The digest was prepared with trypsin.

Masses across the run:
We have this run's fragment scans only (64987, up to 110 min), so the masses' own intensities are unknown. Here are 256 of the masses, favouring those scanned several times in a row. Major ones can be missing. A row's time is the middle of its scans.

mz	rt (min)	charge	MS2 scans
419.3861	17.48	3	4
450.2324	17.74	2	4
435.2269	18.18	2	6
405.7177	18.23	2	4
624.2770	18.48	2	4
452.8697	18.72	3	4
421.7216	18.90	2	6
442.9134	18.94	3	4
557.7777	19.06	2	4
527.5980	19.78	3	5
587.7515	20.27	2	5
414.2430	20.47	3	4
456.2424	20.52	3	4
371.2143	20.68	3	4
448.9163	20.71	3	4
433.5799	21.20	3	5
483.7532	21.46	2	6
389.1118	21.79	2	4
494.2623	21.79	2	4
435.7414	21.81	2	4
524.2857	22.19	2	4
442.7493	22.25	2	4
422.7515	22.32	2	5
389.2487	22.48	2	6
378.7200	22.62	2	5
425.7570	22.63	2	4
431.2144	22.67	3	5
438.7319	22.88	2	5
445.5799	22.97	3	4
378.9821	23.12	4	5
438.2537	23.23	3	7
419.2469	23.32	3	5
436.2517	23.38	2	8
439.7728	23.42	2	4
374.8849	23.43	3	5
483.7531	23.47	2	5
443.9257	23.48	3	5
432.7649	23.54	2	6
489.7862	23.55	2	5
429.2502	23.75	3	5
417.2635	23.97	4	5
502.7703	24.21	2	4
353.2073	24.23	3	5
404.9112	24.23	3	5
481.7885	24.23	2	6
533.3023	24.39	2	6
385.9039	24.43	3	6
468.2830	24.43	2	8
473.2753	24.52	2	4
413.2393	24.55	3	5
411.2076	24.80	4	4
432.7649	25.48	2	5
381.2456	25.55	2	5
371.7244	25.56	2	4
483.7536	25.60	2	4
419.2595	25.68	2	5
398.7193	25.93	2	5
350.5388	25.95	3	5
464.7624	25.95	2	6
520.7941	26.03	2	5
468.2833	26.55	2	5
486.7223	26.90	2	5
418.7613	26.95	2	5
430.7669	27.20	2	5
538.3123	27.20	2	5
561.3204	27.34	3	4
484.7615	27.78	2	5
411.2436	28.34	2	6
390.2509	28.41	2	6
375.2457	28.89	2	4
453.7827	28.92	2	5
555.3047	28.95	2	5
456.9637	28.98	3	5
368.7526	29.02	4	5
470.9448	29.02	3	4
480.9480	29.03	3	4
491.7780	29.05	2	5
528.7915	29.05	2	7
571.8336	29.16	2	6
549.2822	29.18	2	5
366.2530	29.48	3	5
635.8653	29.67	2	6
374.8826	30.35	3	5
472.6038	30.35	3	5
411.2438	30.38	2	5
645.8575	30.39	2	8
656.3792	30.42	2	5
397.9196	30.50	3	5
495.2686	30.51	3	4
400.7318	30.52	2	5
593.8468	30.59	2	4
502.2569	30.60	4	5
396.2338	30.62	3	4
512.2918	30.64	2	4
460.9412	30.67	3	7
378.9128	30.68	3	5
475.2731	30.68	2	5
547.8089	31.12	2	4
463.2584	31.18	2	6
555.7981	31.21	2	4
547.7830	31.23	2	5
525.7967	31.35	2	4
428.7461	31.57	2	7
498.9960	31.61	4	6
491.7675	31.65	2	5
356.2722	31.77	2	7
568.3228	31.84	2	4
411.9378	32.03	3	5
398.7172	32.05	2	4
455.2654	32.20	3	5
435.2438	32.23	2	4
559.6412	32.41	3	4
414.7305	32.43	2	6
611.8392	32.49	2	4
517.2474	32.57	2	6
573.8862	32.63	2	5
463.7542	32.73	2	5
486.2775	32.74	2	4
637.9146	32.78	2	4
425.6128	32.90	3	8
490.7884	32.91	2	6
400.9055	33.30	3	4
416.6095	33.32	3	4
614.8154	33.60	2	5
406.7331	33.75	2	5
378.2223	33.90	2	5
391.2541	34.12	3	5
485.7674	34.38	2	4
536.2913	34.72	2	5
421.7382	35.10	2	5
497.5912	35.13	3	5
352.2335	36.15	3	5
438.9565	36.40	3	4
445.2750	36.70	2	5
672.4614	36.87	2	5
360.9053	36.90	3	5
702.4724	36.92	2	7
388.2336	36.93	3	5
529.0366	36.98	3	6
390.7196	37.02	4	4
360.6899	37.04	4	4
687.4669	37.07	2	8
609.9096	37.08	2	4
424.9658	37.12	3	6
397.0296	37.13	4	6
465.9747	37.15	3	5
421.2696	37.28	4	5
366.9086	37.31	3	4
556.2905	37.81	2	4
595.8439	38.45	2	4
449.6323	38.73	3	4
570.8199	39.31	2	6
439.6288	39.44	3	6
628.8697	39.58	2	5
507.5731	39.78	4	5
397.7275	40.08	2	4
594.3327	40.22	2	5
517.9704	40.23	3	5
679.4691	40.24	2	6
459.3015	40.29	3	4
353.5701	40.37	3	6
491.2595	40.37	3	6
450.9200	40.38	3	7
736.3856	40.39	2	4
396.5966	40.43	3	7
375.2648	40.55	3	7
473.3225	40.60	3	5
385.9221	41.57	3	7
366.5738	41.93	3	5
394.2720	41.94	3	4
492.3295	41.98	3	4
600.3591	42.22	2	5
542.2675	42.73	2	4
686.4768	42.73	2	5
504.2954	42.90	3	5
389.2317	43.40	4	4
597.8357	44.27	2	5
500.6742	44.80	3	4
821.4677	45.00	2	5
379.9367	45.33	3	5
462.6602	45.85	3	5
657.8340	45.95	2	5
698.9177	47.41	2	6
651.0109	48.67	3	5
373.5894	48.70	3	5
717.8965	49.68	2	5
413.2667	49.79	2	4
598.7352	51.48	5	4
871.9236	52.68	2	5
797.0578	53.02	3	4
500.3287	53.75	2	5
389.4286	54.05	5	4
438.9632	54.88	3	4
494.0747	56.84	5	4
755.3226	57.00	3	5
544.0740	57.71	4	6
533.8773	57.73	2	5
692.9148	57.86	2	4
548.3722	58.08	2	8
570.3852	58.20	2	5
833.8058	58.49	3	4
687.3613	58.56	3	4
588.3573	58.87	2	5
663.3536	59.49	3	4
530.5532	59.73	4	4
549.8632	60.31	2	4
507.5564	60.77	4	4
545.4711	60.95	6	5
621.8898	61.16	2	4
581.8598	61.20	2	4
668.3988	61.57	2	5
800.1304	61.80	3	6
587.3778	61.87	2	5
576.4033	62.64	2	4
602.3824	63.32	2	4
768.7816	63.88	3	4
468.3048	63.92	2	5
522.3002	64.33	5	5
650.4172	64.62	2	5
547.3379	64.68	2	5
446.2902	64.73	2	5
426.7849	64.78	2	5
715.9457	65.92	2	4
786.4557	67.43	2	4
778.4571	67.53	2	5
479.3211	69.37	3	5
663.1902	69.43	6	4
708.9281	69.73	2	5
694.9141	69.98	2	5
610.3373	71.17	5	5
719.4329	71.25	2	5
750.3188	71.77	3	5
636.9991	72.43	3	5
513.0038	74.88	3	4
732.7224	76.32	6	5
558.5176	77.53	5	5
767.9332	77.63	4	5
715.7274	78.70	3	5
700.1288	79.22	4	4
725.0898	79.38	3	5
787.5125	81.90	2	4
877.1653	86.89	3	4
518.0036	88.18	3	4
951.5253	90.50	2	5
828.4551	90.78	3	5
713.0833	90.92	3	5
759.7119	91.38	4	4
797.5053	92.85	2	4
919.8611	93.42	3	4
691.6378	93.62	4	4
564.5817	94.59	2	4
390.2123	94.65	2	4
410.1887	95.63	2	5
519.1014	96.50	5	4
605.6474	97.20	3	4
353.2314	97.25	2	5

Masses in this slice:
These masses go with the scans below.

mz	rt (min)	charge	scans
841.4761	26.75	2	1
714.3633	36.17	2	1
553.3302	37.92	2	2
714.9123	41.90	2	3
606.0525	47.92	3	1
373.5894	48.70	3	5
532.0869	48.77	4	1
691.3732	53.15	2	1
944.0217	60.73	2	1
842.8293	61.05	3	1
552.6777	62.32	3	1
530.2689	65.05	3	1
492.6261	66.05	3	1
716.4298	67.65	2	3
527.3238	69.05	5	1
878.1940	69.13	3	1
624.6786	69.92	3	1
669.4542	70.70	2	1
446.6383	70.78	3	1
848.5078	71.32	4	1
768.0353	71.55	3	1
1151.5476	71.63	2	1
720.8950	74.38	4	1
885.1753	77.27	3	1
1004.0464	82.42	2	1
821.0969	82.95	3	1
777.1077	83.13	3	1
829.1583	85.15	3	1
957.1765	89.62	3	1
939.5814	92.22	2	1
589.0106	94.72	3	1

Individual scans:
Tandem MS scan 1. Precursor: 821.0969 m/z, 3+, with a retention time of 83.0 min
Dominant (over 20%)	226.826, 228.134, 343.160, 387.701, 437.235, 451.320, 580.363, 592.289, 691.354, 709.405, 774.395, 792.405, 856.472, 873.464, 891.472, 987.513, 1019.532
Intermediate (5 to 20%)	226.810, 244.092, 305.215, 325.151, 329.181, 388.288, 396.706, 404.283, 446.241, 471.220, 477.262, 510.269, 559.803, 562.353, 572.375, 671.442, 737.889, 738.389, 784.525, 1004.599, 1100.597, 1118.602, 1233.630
Peaks accounted for: 228.13 -> int(VQ), 244.09 -> int(DQ), 305.22 -> intact tag, 329.18 -> int(TVQ), 343.16 -> int(QVD), 451.32 -> y1, 471.22 -> int(QVDQ), 477.26 -> b2, 562.35 -> y2-H2O, 580.36 -> y2, 592.29 -> b3, 691.35 -> b4, 709.41 -> y3, 774.40 -> b5-H2O, 792.41 -> b5, 856.47 -> y4, 873.46 -> b6-H2O, 891.47 -> b6, 987.51 -> y5, 1019.53 -> b7, 1100.60 -> y6, 1118.60 -> b8, 1233.63 -> b9
Best match: [TMTpro]-GDDVTVQVDQIMFEEK[TMTpro] (0.99)

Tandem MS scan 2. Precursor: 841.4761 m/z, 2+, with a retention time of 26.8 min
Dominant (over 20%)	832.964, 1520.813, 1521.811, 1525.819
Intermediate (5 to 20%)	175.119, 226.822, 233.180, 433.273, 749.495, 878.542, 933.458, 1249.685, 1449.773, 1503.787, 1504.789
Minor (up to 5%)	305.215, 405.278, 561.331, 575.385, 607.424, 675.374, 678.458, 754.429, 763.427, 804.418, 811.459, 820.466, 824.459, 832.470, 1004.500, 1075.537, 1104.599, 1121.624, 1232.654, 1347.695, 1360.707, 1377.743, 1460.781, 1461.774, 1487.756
Peaks accounted for: 175.12 -> y1, 305.22 -> intact tag, 405.28 -> a1, 433.27 -> b1, 561.33 -> b2, 575.39 -> int(AAK[TMTpro]), 607.42 -> y2, 675.37 -> b3, 678.46 -> y3, 749.50 -> y4, 754.43 -> b8++, 804.42 -> b4, 832.47 -> parent-H2O++, 832.96 -> parent-NH3++, 878.54 -> y5, 933.46 -> b5, 1004.50 -> b6, 1075.54 -> b7, 1104.60 -> y7-NH3, 1121.62 -> y7, 1232.65 -> y8-NH3, 1249.69 -> y8
Best match: [TMTpro]-QQNEEAAK[TMTpro]R (0.99)

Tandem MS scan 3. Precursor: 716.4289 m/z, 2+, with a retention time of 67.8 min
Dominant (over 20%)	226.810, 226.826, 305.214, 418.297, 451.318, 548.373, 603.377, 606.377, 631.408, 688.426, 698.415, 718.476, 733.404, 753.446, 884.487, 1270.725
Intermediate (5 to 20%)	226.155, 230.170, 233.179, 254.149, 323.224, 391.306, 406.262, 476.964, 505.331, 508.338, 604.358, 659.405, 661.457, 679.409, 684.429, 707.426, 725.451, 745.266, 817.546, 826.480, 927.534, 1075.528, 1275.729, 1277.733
Peaks accounted for: 305.21 -> intact tag, 406.26 -> b1, 451.32 -> y1, 505.33 -> b2, 548.37 -> y2, 606.38 -> b3, 679.41 -> y3, 707.43 -> parent-H2O++, 725.45 -> a4, 753.45 -> b4, 826.48 -> y4, 884.49 -> b5, 927.53 -> y5
Best match: [TMTpro]-TVTFMPK[TMTpro] (0.99)

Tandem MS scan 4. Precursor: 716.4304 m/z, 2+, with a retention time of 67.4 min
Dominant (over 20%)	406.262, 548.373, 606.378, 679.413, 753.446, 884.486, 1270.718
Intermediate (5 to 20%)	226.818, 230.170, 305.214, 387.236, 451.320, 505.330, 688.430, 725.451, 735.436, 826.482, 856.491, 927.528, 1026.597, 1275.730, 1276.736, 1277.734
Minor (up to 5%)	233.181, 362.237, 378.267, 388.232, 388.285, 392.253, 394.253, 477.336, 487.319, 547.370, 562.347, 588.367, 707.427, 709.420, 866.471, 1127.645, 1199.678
The same precursor as scan 3 and at about the same time. Shared peaks include scan 3's b3, b4, b5, y1, y2, y3, y4 and y5.
Peaks accounted for: 305.21 -> intact tag, 378.27 -> a1, 406.26 -> b1, 451.32 -> y1, 477.34 -> a2, 487.32 -> b2-H2O, 505.33 -> b2, 548.37 -> y2, 588.37 -> b3-H2O, 606.38 -> b3, 679.41 -> y3, 707.43 -> parent-H2O++, 725.45 -> a4, 735.44 -> b4-H2O, 753.45 -> b4, 826.48 -> y4, 856.49 -> a5, 866.47 -> b5-H2O, 884.49 -> b5, 927.53 -> y5, 1026.60 -> y6
Best match: [TMTpro]-TVTFMPK[TMTpro] (0.99)

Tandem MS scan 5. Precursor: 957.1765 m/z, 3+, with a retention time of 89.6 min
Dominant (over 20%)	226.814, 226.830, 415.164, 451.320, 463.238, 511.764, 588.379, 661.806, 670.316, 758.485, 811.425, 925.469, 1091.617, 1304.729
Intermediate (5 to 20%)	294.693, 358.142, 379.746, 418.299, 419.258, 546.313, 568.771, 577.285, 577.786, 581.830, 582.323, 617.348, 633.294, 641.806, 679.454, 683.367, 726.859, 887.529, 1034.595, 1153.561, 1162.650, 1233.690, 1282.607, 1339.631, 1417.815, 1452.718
Peaks accounted for: 294.69 -> y2++, 358.14 -> int(PME), 379.75 -> y4++, 415.16 -> int(PMEG), 419.26 -> b1, 451.32 -> y1, 546.31 -> y7++, 581.83 -> y8++, 582.32 -> b2, 588.38 -> y2, 617.35 -> y9++, 683.37 -> b3, 758.49 -> y4, 811.43 -> b4, 887.53 -> y5, 925.47 -> b5, 1034.60 -> y6, 1091.62 -> y7, 1153.56 -> b7, 1162.65 -> y8, 1233.69 -> y9, 1282.61 -> b8, 1304.73 -> y10, 1339.63 -> b9, 1417.82 -> y11, 1452.72 -> b10
Best match: [TMTpro]-NYTQNPMEGLLAAAGFEGLHK[TMTpro] (0.99)

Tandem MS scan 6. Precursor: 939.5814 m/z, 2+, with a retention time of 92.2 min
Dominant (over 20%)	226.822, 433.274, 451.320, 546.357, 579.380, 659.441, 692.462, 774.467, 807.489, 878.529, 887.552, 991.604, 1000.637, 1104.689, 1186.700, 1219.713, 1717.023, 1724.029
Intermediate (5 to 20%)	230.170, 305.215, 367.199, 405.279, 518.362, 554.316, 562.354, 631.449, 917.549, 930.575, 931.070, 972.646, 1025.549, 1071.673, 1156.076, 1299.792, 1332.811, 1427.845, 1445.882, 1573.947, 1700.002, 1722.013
Peaks accounted for: 305.22 -> intact tag, 405.28 -> a1, 433.27 -> b1, 451.32 -> y1, 518.36 -> a2, 546.36 -> b2, 562.35 -> y2-NH3, 579.38 -> y2, 631.45 -> a3, 659.44 -> b3, 692.46 -> y3, 774.47 -> b4, 807.49 -> y4, 878.53 -> y5, 887.55 -> b5, 930.58 -> parent-H2O++, 931.07 -> parent-NH3++, 972.65 -> a6, 991.60 -> y6, 1000.64 -> b6, 1071.67 -> b7, 1104.69 -> y7, 1186.70 -> b8, 1219.71 -> y8, 1299.79 -> b9, 1332.81 -> y9, 1427.85 -> b10, 1445.88 -> y10
Best match: [TMTpro]-QILDLLADIQK[TMTpro] (0.99)

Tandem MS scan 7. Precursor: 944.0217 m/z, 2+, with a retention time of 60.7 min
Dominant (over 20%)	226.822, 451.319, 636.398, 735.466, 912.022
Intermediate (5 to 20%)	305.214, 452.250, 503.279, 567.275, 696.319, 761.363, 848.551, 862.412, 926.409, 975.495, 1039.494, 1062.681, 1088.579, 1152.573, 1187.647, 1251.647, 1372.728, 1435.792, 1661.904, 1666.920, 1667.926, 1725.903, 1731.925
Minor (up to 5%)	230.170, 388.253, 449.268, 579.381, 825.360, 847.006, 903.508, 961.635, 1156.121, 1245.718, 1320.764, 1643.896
Peaks accounted for: 305.21 -> intact tag, 451.32 -> y1, 452.25 -> b1, 503.28 -> b2-CH4SO, 567.28 -> b2, 579.38 -> y2, 636.40 -> y3, 696.32 -> b3, 735.47 -> y4, 761.36 -> b4-CH4SO, 825.36 -> b4, 848.55 -> y5, 862.41 -> b5-CH4SO, 912.02 -> parent-CH4SO++, 926.41 -> b5, 961.64 -> y6, 975.50 -> b6-CH4SO, 1039.49 -> b6, 1062.68 -> y7, 1088.58 -> b7-CH4SO, 1152.57 -> b7, 1187.65 -> b8-CH4SO, 1251.65 -> b8, 1320.76 -> y9, 1372.73 -> b10-CH4SO, 1435.79 -> y10
Best match: [TMTpro]-M[Oxidation]DEETLIVGQK[TMTpro] (0.99)

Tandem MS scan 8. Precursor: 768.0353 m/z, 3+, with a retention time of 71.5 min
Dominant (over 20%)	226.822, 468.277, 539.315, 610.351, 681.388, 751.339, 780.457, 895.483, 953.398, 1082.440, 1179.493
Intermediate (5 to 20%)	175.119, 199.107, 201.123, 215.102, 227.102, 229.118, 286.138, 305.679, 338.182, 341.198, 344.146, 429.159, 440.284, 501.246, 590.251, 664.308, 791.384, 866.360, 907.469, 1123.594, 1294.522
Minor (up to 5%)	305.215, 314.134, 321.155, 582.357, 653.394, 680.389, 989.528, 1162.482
Peaks accounted for: 175.12 -> y1, 199.11 -> int(PE-CO), 201.12 -> int(DL-CO), 215.10 -> int(VD), 227.10 -> int(PE), 229.12 -> int(DL), 286.14 -> int(AVD), 305.22 -> intact tag, 314.13 -> int(PES), 321.16 -> y2-NH3, 338.18 -> y2, 344.15 -> int(DLD), 429.16 -> int(DPES), 440.28 -> a1, 468.28 -> b1, 501.25 -> y3, 539.32 -> b2, 582.36 -> a3, 590.25 -> y9++, 610.35 -> b3, 653.39 -> a4, 664.31 -> y4, 681.39 -> b4, 751.34 -> y5, 780.46 -> b5, 866.36 -> y6, 895.48 -> b6, 953.40 -> y7, 1082.44 -> y8, 1123.59 -> b8, 1179.49 -> y9, 1294.52 -> y10
Best match: [TMTpro]-YAAAVDLDPESDSYYYR (0.99)

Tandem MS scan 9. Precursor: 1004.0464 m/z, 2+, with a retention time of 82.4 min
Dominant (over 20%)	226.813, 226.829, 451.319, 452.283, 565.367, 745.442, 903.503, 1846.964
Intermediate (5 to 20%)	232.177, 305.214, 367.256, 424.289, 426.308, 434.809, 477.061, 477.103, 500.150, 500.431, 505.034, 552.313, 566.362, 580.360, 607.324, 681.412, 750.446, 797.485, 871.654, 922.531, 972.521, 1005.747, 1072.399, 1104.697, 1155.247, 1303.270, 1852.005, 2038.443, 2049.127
Peaks accounted for: 305.21 -> intact tag, 424.29 -> a1, 451.32 -> y1, 452.28 -> b1, 565.37 -> b2, 580.36 -> y2, 681.41 -> y3, 750.45 -> b4, 922.53 -> b6
Best match: [TMTpro]-FLGQTAWSMTEK[TMTpro] (0.99)

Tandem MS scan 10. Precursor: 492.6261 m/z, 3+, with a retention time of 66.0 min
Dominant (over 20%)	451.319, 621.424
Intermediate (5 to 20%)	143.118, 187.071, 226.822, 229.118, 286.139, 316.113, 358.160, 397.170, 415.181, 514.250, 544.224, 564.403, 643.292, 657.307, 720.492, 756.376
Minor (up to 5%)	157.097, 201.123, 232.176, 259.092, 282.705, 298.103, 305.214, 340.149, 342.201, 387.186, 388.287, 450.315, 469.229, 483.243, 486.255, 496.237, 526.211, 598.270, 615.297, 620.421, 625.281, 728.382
Peaks accounted for: 157.10 -> b2, 187.07 -> int(GE), 201.12 -> int(EV-CO), 229.12 -> int(EV), 259.09 -> int(EE), 282.71 -> y2++, 286.14 -> b3, 298.10 -> int(GEE-H2O), 305.21 -> intact tag, 316.11 -> int(GEE), 340.15 -> int(EEV-H2O), 342.20 -> int(VEI), 358.16 -> int(EEV), 387.19 -> a4, 397.17 -> b4-H2O, 415.18 -> b4, 451.32 -> y1, 486.26 -> a5, 496.24 -> b5-H2O, 514.25 -> b5, 564.40 -> y2, 615.30 -> a6, 621.42 -> y3, 625.28 -> b6-H2O, 643.29 -> b6, 720.49 -> y4, 728.38 -> a7, 756.38 -> b7
Best match: VGEEVEIVGIK[TMTpro] (0.99)

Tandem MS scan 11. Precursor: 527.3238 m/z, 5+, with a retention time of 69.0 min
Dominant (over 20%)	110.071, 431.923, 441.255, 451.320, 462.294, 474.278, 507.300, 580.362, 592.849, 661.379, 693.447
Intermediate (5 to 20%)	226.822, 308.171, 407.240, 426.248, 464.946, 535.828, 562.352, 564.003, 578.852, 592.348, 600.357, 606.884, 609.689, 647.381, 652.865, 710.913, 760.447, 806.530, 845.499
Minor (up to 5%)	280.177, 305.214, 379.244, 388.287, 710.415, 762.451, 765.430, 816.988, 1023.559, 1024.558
Peaks accounted for: 110.07 -> immonium H, 305.21 -> intact tag, 308.17 -> int(IGH), 407.24 -> int(VIGH), 441.26 -> b6+++, 451.32 -> y1, 462.29 -> b3++, 474.28 -> b7+++, 507.30 -> b8+++, 535.83 -> b4++, 562.35 -> y2-H2O, 564.00 -> b10+++, 580.36 -> y2, 592.85 -> b5++, 606.88 -> y8++, 609.69 -> b11+++, 647.38 -> b12+++, 652.87 -> b6-NH3++, 661.38 -> b6++, 693.45 -> y3, 710.91 -> b7++, 760.45 -> b8++, 806.53 -> y4, 816.99 -> b9++, 845.50 -> b10++
Best match: [TMTpro]-AK[TMTpro]DFNHVVIGHILEK[TMTpro] (0.90)

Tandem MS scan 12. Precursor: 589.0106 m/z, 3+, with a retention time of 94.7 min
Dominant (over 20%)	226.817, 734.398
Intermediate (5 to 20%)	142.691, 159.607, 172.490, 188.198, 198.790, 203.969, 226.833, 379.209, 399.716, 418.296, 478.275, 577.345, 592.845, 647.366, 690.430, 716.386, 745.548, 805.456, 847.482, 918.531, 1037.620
Peaks accounted for: 379.21 -> y3, 418.30 -> b1, 478.28 -> y4, 577.35 -> y5, 647.37 -> b4, 690.43 -> y6, 716.39 -> b5-H2O, 734.40 -> b5, 805.46 -> y7, 847.48 -> b6, 918.53 -> y8
Best match: [TMTpro]-LGGN[Deamidated]SLLDLVVFGR (0.95)

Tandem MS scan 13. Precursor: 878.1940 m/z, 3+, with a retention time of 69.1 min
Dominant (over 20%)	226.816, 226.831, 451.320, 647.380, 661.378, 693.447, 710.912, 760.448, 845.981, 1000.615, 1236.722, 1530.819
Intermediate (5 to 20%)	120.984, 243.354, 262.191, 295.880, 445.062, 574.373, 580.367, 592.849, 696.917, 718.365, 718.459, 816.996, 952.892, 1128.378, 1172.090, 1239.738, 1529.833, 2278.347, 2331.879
Same neutral mass as scan 11, at another charge and at about the same time. Recurring here: that scan's b5++, b6++, b7++, b8++, b9++, y1, y2 and y3.
Peaks accounted for: 451.32 -> y1, 580.37 -> y2, 592.85 -> b5++, 661.38 -> b6++, 693.45 -> y3, 710.91 -> b7++, 760.45 -> b8++, 817.00 -> b9++, 1000.62 -> y6
Best match: [TMTpro]-AK[TMTpro]DFNHVVIGHILEK[TMTpro] (0.99)

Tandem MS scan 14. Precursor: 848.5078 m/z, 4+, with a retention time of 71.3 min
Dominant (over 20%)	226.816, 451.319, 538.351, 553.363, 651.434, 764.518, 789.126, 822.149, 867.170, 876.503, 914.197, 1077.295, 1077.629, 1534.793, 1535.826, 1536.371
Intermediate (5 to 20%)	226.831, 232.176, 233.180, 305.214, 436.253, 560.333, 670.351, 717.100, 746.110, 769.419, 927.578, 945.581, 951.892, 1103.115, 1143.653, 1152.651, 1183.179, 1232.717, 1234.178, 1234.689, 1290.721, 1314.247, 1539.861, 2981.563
Peaks accounted for: 305.21 -> intact tag, 451.32 -> y1, 538.35 -> y2, 553.36 -> b5++, 560.33 -> b3, 651.43 -> y3, 717.10 -> b11+++, 746.11 -> b12+++, 764.52 -> y4, 789.13 -> b13+++, 822.15 -> b14+++, 876.50 -> b15+++, 914.20 -> b16+++, 927.58 -> y5, 951.89 -> b17+++, 1143.65 -> y14++, 1183.18 -> b13++, 1232.72 -> b14++, 1314.25 -> b15++
Best match: [TMTpro]-PGTIK[TMTpro]PHTK[TMTpro]FESEVYILSK[TMTpro] (0.99)

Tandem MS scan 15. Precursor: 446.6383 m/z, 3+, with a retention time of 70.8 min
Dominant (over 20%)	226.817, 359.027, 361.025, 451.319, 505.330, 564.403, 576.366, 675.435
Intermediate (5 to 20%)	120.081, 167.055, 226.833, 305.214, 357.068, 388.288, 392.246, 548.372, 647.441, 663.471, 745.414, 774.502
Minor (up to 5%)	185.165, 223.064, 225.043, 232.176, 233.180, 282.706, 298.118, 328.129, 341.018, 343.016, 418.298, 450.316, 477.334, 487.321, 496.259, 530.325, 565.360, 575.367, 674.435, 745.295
Peaks accounted for: 282.71 -> y2++, 305.21 -> intact tag, 392.25 -> b1, 451.32 -> y1, 477.33 -> a2, 487.32 -> b2-H2O, 505.33 -> b2, 548.37 -> a3, 564.40 -> y2, 576.37 -> b3, 647.44 -> a4, 663.47 -> y3, 675.44 -> b4, 774.50 -> b5
Best match: [TMTpro]-SLAVVIK[TMTpro] (0.65) / [TMTpro]-SLAVVLK[TMTpro] (0.35)
Leucine and isoleucine cannot be told apart here.

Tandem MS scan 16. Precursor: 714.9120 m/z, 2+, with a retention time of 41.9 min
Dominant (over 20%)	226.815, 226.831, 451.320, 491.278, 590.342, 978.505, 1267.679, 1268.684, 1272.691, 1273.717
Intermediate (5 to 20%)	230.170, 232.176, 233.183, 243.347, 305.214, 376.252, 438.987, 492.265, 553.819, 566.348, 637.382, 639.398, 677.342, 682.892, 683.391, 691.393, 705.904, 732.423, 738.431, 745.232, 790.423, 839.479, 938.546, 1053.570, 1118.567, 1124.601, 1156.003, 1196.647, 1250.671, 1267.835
Peaks accounted for: 305.21 -> intact tag, 376.25 -> b1, 451.32 -> y1, 491.28 -> b2, 566.35 -> y2, 590.34 -> b3, 637.38 -> y3, 691.39 -> b4, 705.90 -> parent-H2O++, 738.43 -> y4, 839.48 -> y5, 938.55 -> y6, 978.51 -> b7, 1053.57 -> y7
Best match: [TMTpro]-ADVTTADK[TMTpro] (0.99)

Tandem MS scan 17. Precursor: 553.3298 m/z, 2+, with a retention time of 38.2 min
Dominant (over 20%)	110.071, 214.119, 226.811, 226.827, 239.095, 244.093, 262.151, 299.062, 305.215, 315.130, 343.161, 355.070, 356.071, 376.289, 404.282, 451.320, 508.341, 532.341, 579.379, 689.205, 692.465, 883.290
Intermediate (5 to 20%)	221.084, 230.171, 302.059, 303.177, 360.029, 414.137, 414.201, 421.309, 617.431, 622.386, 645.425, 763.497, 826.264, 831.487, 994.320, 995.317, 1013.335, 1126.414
Peaks accounted for: 214.12 -> b2, 305.22 -> intact tag, 315.13 -> int(NEA), 343.16 -> b3, 414.20 -> b4, 451.32 -> y1, 508.34 -> y2, 579.38 -> y3, 692.47 -> y4, 763.50 -> y5
Best match: VNEALAGK[TMTpro] (0.99)

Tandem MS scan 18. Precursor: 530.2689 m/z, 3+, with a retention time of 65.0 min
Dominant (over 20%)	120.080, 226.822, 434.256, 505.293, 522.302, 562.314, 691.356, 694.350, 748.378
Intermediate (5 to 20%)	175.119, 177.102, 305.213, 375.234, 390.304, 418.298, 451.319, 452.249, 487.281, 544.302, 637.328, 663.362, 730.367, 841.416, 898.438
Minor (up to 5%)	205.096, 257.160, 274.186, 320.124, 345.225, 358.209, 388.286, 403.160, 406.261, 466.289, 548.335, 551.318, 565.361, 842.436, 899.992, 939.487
Peaks accounted for: 120.08 -> immonium F, 175.12 -> y1, 177.10 -> int(GF-CO), 205.10 -> int(GF), 257.16 -> y2-NH3, 274.19 -> y2, 305.21 -> intact tag, 320.12 -> int(FGD), 358.21 -> y3-NH3, 375.23 -> y3, 406.26 -> a1, 434.26 -> b1, 487.28 -> b2-H2O, 505.29 -> b2, 522.30 -> y4, 544.30 -> b3-H2O, 562.31 -> b3, 637.33 -> y5, 663.36 -> a4, 691.36 -> b4, 694.35 -> y6, 730.37 -> b5-H2O, 748.38 -> b5, 841.42 -> y7, 898.44 -> y8
Best match: [TMTpro]-EAGEGFGDFTVR (0.99)

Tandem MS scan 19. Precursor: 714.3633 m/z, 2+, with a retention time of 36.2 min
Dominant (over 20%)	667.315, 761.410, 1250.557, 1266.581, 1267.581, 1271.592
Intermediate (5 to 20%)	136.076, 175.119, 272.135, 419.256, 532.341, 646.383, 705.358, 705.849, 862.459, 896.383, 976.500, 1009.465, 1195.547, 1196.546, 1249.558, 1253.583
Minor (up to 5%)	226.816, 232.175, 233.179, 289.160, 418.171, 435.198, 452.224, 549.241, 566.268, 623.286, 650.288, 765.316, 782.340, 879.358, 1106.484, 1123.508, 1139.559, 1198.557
Peaks accounted for: 136.08 -> immonium Y, 175.12 -> y1, 272.14 -> y2-NH3, 289.16 -> y2, 419.26 -> b1, 435.20 -> y3-NH3, 452.22 -> y3, 532.34 -> b2, 549.24 -> y4-NH3, 566.27 -> y4, 646.38 -> b3, 650.29 -> y5-NH3, 667.32 -> y5, 705.36 -> parent-H2O++, 705.85 -> parent-NH3++, 761.41 -> b4, 765.32 -> y6-NH3, 782.34 -> y6, 862.46 -> b5, 879.36 -> y7-NH3, 896.38 -> y7, 976.50 -> b6, 1009.47 -> y8, 1139.56 -> b7
Best match: [TMTpro]-NLNDTNYNR (0.99)

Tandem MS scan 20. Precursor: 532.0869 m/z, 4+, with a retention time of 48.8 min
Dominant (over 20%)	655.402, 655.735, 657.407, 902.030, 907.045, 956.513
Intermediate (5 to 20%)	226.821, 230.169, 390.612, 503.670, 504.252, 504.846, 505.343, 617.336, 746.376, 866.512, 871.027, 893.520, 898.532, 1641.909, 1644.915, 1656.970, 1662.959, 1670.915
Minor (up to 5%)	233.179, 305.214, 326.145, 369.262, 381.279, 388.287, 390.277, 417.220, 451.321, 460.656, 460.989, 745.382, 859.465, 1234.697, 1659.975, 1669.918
Peaks accounted for: 305.21 -> intact tag, 369.26 -> b1++, 390.61 -> b2+++, 417.22 -> y4, 460.66 -> b4+++, 460.99 -> b4+++ isotope, 503.67 -> b5+++, 504.25 -> y5, 617.34 -> y6, 746.38 -> y7, 859.47 -> y8, 956.51 -> y9
Best match: [TMTpro]-K[TMTpro]K[TMTpro]PLELSGGQR (0.99)

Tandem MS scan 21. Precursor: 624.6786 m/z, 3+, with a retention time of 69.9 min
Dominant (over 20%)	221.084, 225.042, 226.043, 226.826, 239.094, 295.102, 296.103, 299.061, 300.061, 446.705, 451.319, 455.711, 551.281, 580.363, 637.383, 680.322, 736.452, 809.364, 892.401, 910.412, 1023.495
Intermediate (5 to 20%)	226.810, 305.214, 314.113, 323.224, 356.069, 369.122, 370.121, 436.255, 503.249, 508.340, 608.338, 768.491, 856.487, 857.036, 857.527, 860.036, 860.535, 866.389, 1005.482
Peaks accounted for: 305.21 -> intact tag, 436.26 -> b1, 451.32 -> y1, 551.28 -> b2, 580.36 -> y2, 637.38 -> y3, 680.32 -> b3, 736.45 -> y4, 809.36 -> b4, 892.40 -> b5-H2O, 910.41 -> b5, 1005.48 -> b6-H2O, 1023.50 -> b6
Best match: [TMTpro]-MDEETLIVGQ[Deamidated]K[TMTpro] (0.99)

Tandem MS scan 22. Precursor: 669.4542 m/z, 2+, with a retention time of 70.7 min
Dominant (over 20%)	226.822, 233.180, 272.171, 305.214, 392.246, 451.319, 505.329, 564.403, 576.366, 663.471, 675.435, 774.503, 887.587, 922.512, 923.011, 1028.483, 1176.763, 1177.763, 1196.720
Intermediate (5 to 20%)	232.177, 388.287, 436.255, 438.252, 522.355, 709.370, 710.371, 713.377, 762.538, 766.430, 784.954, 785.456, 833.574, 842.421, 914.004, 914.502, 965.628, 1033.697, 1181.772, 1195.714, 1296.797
Peaks accounted for: 305.21 -> intact tag, 392.25 -> b1, 451.32 -> y1, 505.33 -> b2, 564.40 -> y2, 576.37 -> b3, 663.47 -> y3, 675.44 -> b4, 762.54 -> y4, 774.50 -> b5, 833.57 -> y5, 887.59 -> b6
Best match: [TMTpro]-SLAVVIK[TMTpro] (0.65) / [TMTpro]-SLAVVLK[TMTpro] (0.35)
Leucine and isoleucine cannot be told apart here.

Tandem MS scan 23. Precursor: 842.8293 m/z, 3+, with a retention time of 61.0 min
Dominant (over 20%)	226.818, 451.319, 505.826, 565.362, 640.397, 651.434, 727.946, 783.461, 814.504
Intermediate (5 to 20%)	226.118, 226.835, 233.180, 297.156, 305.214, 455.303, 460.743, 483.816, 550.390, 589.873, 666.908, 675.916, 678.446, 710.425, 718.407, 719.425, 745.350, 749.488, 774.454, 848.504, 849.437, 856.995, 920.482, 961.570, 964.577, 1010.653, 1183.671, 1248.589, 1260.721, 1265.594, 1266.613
Peaks accounted for: 305.21 -> intact tag, 451.32 -> y1, 455.30 -> b3++, 505.83 -> b4++, 550.39 -> y2, 589.87 -> b6++, 640.40 -> b7++, 651.43 -> y3, 666.91 -> b8-H2O++, 675.92 -> b8++, 710.43 -> b9-H2O++, 719.43 -> b9++, 774.45 -> b10-H2O++, 783.46 -> b10++, 814.50 -> y4, 857.00 -> b11++, 961.57 -> y5, 1010.65 -> b4
Best match: [TMTpro]-K[TMTpro]TATPATASQFYTVK[TMTpro] (0.99)

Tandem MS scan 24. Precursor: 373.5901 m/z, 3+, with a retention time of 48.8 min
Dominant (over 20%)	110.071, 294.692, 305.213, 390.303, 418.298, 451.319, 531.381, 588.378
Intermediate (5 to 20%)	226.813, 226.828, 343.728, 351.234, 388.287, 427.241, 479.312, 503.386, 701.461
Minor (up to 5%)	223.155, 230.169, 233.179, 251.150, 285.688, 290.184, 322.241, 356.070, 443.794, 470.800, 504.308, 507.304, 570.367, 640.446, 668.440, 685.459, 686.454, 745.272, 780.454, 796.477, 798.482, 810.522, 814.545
Peaks accounted for: none
Best match: not identified

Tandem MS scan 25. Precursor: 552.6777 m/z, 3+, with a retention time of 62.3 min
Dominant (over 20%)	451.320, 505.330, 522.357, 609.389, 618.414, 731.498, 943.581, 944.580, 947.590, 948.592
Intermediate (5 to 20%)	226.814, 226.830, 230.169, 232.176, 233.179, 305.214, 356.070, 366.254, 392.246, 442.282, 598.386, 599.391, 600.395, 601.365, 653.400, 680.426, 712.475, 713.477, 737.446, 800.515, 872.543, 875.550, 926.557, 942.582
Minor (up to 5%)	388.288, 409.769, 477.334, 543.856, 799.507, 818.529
Peaks accounted for: 305.21 -> intact tag, 392.25 -> b1, 451.32 -> y1, 477.33 -> a2, 505.33 -> b2, 522.36 -> y2, 609.39 -> y3, 618.41 -> b3, 680.43 -> y4, 731.50 -> b4, 737.45 -> y5, 800.52 -> b5-H2O, 818.53 -> b5
Best match: [TMTpro]-SIIISTGASAK[TMTpro] (0.99)

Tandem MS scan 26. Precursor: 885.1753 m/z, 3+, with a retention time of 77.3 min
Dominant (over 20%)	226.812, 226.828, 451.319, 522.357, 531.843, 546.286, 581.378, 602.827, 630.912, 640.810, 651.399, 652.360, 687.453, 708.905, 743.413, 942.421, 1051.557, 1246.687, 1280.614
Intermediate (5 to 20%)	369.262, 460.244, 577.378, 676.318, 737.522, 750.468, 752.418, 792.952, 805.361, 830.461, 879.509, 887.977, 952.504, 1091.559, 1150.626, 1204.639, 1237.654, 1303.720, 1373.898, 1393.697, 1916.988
Peaks accounted for: 369.26 -> b1++, 531.84 -> b4++, 581.38 -> b5++, 630.91 -> b6++, 640.81 -> y12++, 676.32 -> y7, 687.45 -> b7++, 737.52 -> b1, 805.36 -> y8, 942.42 -> y9, 1280.61 -> y12, 1373.90 -> b7, 1393.70 -> y13, 1916.99 -> y18
Best match: [TMTpro]-K[TMTpro]PLDVVLPQLHEAMGGQGR (0.90)
Further peaks fit a co-eluting peptide: [TMTpro]-DRVEDATLVLSVGDEVEAK[TMTpro], charge 3, m/z 885.15; its peaks: 451.32 -> y1, 522.36 -> y2, 651.40 -> y3, 750.47 -> y4, 879.51 -> y5, 1051.56 -> y7, 1091.56 -> b7, 1150.63 -> y8, 1204.64 -> b8, 1237.65 -> y9, 1303.72 -> b9

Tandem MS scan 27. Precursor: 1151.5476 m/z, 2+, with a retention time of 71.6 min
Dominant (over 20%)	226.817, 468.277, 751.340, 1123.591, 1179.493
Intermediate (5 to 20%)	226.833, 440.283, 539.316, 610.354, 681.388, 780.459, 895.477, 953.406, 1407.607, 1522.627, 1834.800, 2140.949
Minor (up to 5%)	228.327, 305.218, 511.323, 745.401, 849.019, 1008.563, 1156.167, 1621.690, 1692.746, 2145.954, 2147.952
Same neutral mass as scan 8, at another charge and at about the same time. The peaks in common include scan 8's b3, b4, b5, b6, b8, y5, y7 and y9.
Peaks accounted for: 440.28 -> a1, 468.28 -> b1, 511.32 -> a2, 539.32 -> b2, 610.35 -> b3, 681.39 -> b4, 751.34 -> y5, 780.46 -> b5, 895.48 -> b6, 953.41 -> y7, 1008.56 -> b7, 1123.59 -> b8, 1179.49 -> y9, 1407.61 -> y11, 1522.63 -> y12, 1621.69 -> y13, 1692.75 -> y14, 1834.80 -> y16
Best match: [TMTpro]-YAAAVDLDPESDSYYYR (0.99)

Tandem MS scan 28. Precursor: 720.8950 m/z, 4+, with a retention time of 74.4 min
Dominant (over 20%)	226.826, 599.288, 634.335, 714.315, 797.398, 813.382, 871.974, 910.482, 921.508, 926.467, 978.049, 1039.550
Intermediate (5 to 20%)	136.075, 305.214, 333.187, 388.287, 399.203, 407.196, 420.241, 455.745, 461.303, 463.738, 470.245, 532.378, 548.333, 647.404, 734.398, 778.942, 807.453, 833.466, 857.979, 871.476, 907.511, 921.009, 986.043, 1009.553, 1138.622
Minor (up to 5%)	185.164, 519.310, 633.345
Peaks accounted for: 136.08 -> immonium Y, 305.21 -> intact tag, 333.19 -> y3, 407.20 -> y7++, 420.24 -> b1, 463.74 -> y8++, 470.25 -> y4, 519.31 -> b2, 532.38 -> int(VK[TMTpro]), 548.33 -> int(K[TMTpro]D), 599.29 -> y5, 634.34 -> b3, 647.40 -> int(VK[TMTpro]D), 714.32 -> y6, 734.40 -> int(K[TMTpro]DGE), 778.94 -> b8++, 797.40 -> b4, 807.45 -> b9++, 813.38 -> y7, 871.97 -> b10++, 910.48 -> b5, 921.51 -> b11++, 926.47 -> y8, 978.05 -> b12++, 986.04 -> y15++, 1009.55 -> b6, 1039.55 -> y9, 1138.62 -> y10
Best match: [TMTpro]-DVDYIVK[TMTpro]DGEVIIVDEHTGR (0.99)

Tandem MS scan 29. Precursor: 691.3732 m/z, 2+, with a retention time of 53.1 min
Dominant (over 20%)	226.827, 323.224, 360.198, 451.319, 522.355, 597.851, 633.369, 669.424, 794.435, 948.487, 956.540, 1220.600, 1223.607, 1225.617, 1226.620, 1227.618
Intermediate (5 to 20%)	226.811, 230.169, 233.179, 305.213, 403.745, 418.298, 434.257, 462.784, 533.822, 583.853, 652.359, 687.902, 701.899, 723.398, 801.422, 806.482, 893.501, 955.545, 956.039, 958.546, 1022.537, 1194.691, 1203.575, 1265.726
Peaks accounted for: 305.21 -> intact tag, 360.20 -> y3, 434.26 -> b1, 652.36 -> b3, 723.40 -> b4, 794.44 -> b5, 801.42 -> y8, 893.50 -> b6, 948.49 -> y9, 1022.54 -> b7
Best match: [TMTpro]-EFAAAVEGQR (0.99)

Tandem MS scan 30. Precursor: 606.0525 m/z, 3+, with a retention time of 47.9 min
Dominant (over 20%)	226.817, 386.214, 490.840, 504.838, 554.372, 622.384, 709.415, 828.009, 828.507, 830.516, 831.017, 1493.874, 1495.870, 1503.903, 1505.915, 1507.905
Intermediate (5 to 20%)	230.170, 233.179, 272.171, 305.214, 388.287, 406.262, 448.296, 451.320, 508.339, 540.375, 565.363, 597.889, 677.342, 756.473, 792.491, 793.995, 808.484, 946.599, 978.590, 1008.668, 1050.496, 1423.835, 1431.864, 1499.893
Peaks accounted for: 305.21 -> intact tag, 406.26 -> b1, 448.30 -> b3++, 451.32 -> y1, 504.84 -> b4++, 508.34 -> y2, 554.37 -> b5++, 565.36 -> y3, 597.89 -> b6++, 622.38 -> y4, 709.42 -> y5, 808.48 -> y6, 978.59 -> y8, 1008.67 -> b4
Best match: [TMTpro]-TK[TMTpro]GLVSGGGK[TMTpro] (0.99)

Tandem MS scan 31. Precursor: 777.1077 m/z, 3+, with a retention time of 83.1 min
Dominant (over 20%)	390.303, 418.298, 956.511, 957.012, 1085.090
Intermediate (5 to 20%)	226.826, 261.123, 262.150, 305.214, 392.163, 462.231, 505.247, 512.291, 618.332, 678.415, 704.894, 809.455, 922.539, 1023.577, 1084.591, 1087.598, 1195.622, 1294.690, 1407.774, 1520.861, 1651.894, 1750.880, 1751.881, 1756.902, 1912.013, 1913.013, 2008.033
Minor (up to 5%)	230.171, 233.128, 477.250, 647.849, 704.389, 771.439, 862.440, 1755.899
Peaks accounted for: 233.13 -> int(PY-CO), 261.12 -> int(PY), 262.15 -> y2, 305.21 -> intact tag, 390.30 -> a1, 392.16 -> int(PYM), 418.30 -> b1, 462.23 -> y4, 505.25 -> int(PYMI), 512.29 -> y6++, 618.33 -> int(PYMII), 647.85 -> y9++, 678.42 -> b3, 704.39 -> y10++, 704.89 -> y10++ isotope, 809.46 -> b4, 922.54 -> b5, 956.51 -> y14++, 957.01 -> y14++ isotope, 1023.58 -> y6, 1195.62 -> y8, 1294.69 -> y9, 1407.77 -> y10, 1520.86 -> y11, 1651.89 -> y12, 1912.01 -> y14, 1913.01 -> y14 isotope
Best match: [TMTpro]-IPYMIIVGDK[TMTpro]EAESR (0.99)

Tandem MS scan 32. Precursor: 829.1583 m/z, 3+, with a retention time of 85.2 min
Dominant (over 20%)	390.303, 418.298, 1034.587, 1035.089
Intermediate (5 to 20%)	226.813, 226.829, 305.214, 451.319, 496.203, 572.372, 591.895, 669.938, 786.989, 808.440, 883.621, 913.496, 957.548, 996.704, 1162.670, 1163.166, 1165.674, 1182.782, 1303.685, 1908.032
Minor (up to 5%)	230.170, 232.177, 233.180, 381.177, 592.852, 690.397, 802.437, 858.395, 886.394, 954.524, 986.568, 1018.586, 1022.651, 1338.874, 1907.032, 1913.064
Peaks accounted for: 305.21 -> intact tag, 381.18 -> int(PGPE), 390.30 -> a1, 418.30 -> b1, 451.32 -> y1, 496.20 -> int(PGPED), 572.37 -> b3, 591.90 -> y4++, 669.94 -> y6++, 786.99 -> y8++, 883.62 -> y2, 913.50 -> b6, 957.55 -> y11++, 996.70 -> y3, 1034.59 -> y13++, 1035.09 -> y13++ isotope, 1182.78 -> y4, 1303.69 -> b10, 1338.87 -> y6
Best match: [TMTpro]-LPGPEDSFGVWLK[TMTpro]K[TMTpro] (0.99)

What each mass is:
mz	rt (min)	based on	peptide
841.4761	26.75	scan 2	[TMTpro]-QQNEEAAK[TMTpro]R
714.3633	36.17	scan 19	[TMTpro]-NLNDTNYNR
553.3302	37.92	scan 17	VNEALAGK[TMTpro]
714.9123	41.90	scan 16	[TMTpro]-ADVTTADK[TMTpro]
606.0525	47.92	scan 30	[TMTpro]-TK[TMTpro]GLVSGGGK[TMTpro]
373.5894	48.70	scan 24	unassigned
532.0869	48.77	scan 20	[TMTpro]-K[TMTpro]K[TMTpro]PLELSGGQR
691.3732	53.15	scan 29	[TMTpro]-EFAAAVEGQR
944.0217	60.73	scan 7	[TMTpro]-M[Oxidation]DEETLIVGQK[TMTpro]
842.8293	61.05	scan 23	[TMTpro]-K[TMTpro]TATPATASQFYTVK[TMTpro]
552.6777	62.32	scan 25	[TMTpro]-SIIISTGASAK[TMTpro]
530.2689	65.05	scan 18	[TMTpro]-EAGEGFGDFTVR
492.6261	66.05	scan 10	VGEEVEIVGIK[TMTpro]
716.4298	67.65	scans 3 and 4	[TMTpro]-TVTFMPK[TMTpro]
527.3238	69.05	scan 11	[TMTpro]-AK[TMTpro]DFNHVVIGHILEK[TMTpro]
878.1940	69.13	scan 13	[TMTpro]-AK[TMTpro]DFNHVVIGHILEK[TMTpro]
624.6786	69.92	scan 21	[TMTpro]-MDEETLIVGQ[Deamidated]K[TMTpro]
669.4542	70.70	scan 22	[TMTpro]-SLAVVIK[TMTpro] (I or L uncertain)
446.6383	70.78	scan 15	[TMTpro]-SLAVVIK[TMTpro] (I or L uncertain)
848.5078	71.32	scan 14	[TMTpro]-PGTIK[TMTpro]PHTK[TMTpro]FESEVYILSK[TMTpro]
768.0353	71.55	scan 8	[TMTpro]-YAAAVDLDPESDSYYYR
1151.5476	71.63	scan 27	[TMTpro]-YAAAVDLDPESDSYYYR
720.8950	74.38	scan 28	[TMTpro]-DVDYIVK[TMTpro]DGEVIIVDEHTGR
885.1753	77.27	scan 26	[TMTpro]-K[TMTpro]PLDVVLPQLHEAMGGQGR
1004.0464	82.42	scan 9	[TMTpro]-FLGQTAWSMTEK[TMTpro]
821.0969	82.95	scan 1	[TMTpro]-GDDVTVQVDQIMFEEK[TMTpro]
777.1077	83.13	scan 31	[TMTpro]-IPYMIIVGDK[TMTpro]EAESR
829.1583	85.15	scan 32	[TMTpro]-LPGPEDSFGVWLK[TMTpro]K[TMTpro]
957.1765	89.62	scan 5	[TMTpro]-NYTQNPMEGLLAAAGFEGLHK[TMTpro]
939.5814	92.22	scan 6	[TMTpro]-QILDLLADIQK[TMTpro]
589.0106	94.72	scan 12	[TMTpro]-LGGN[Deamidated]SLLDLVVFGR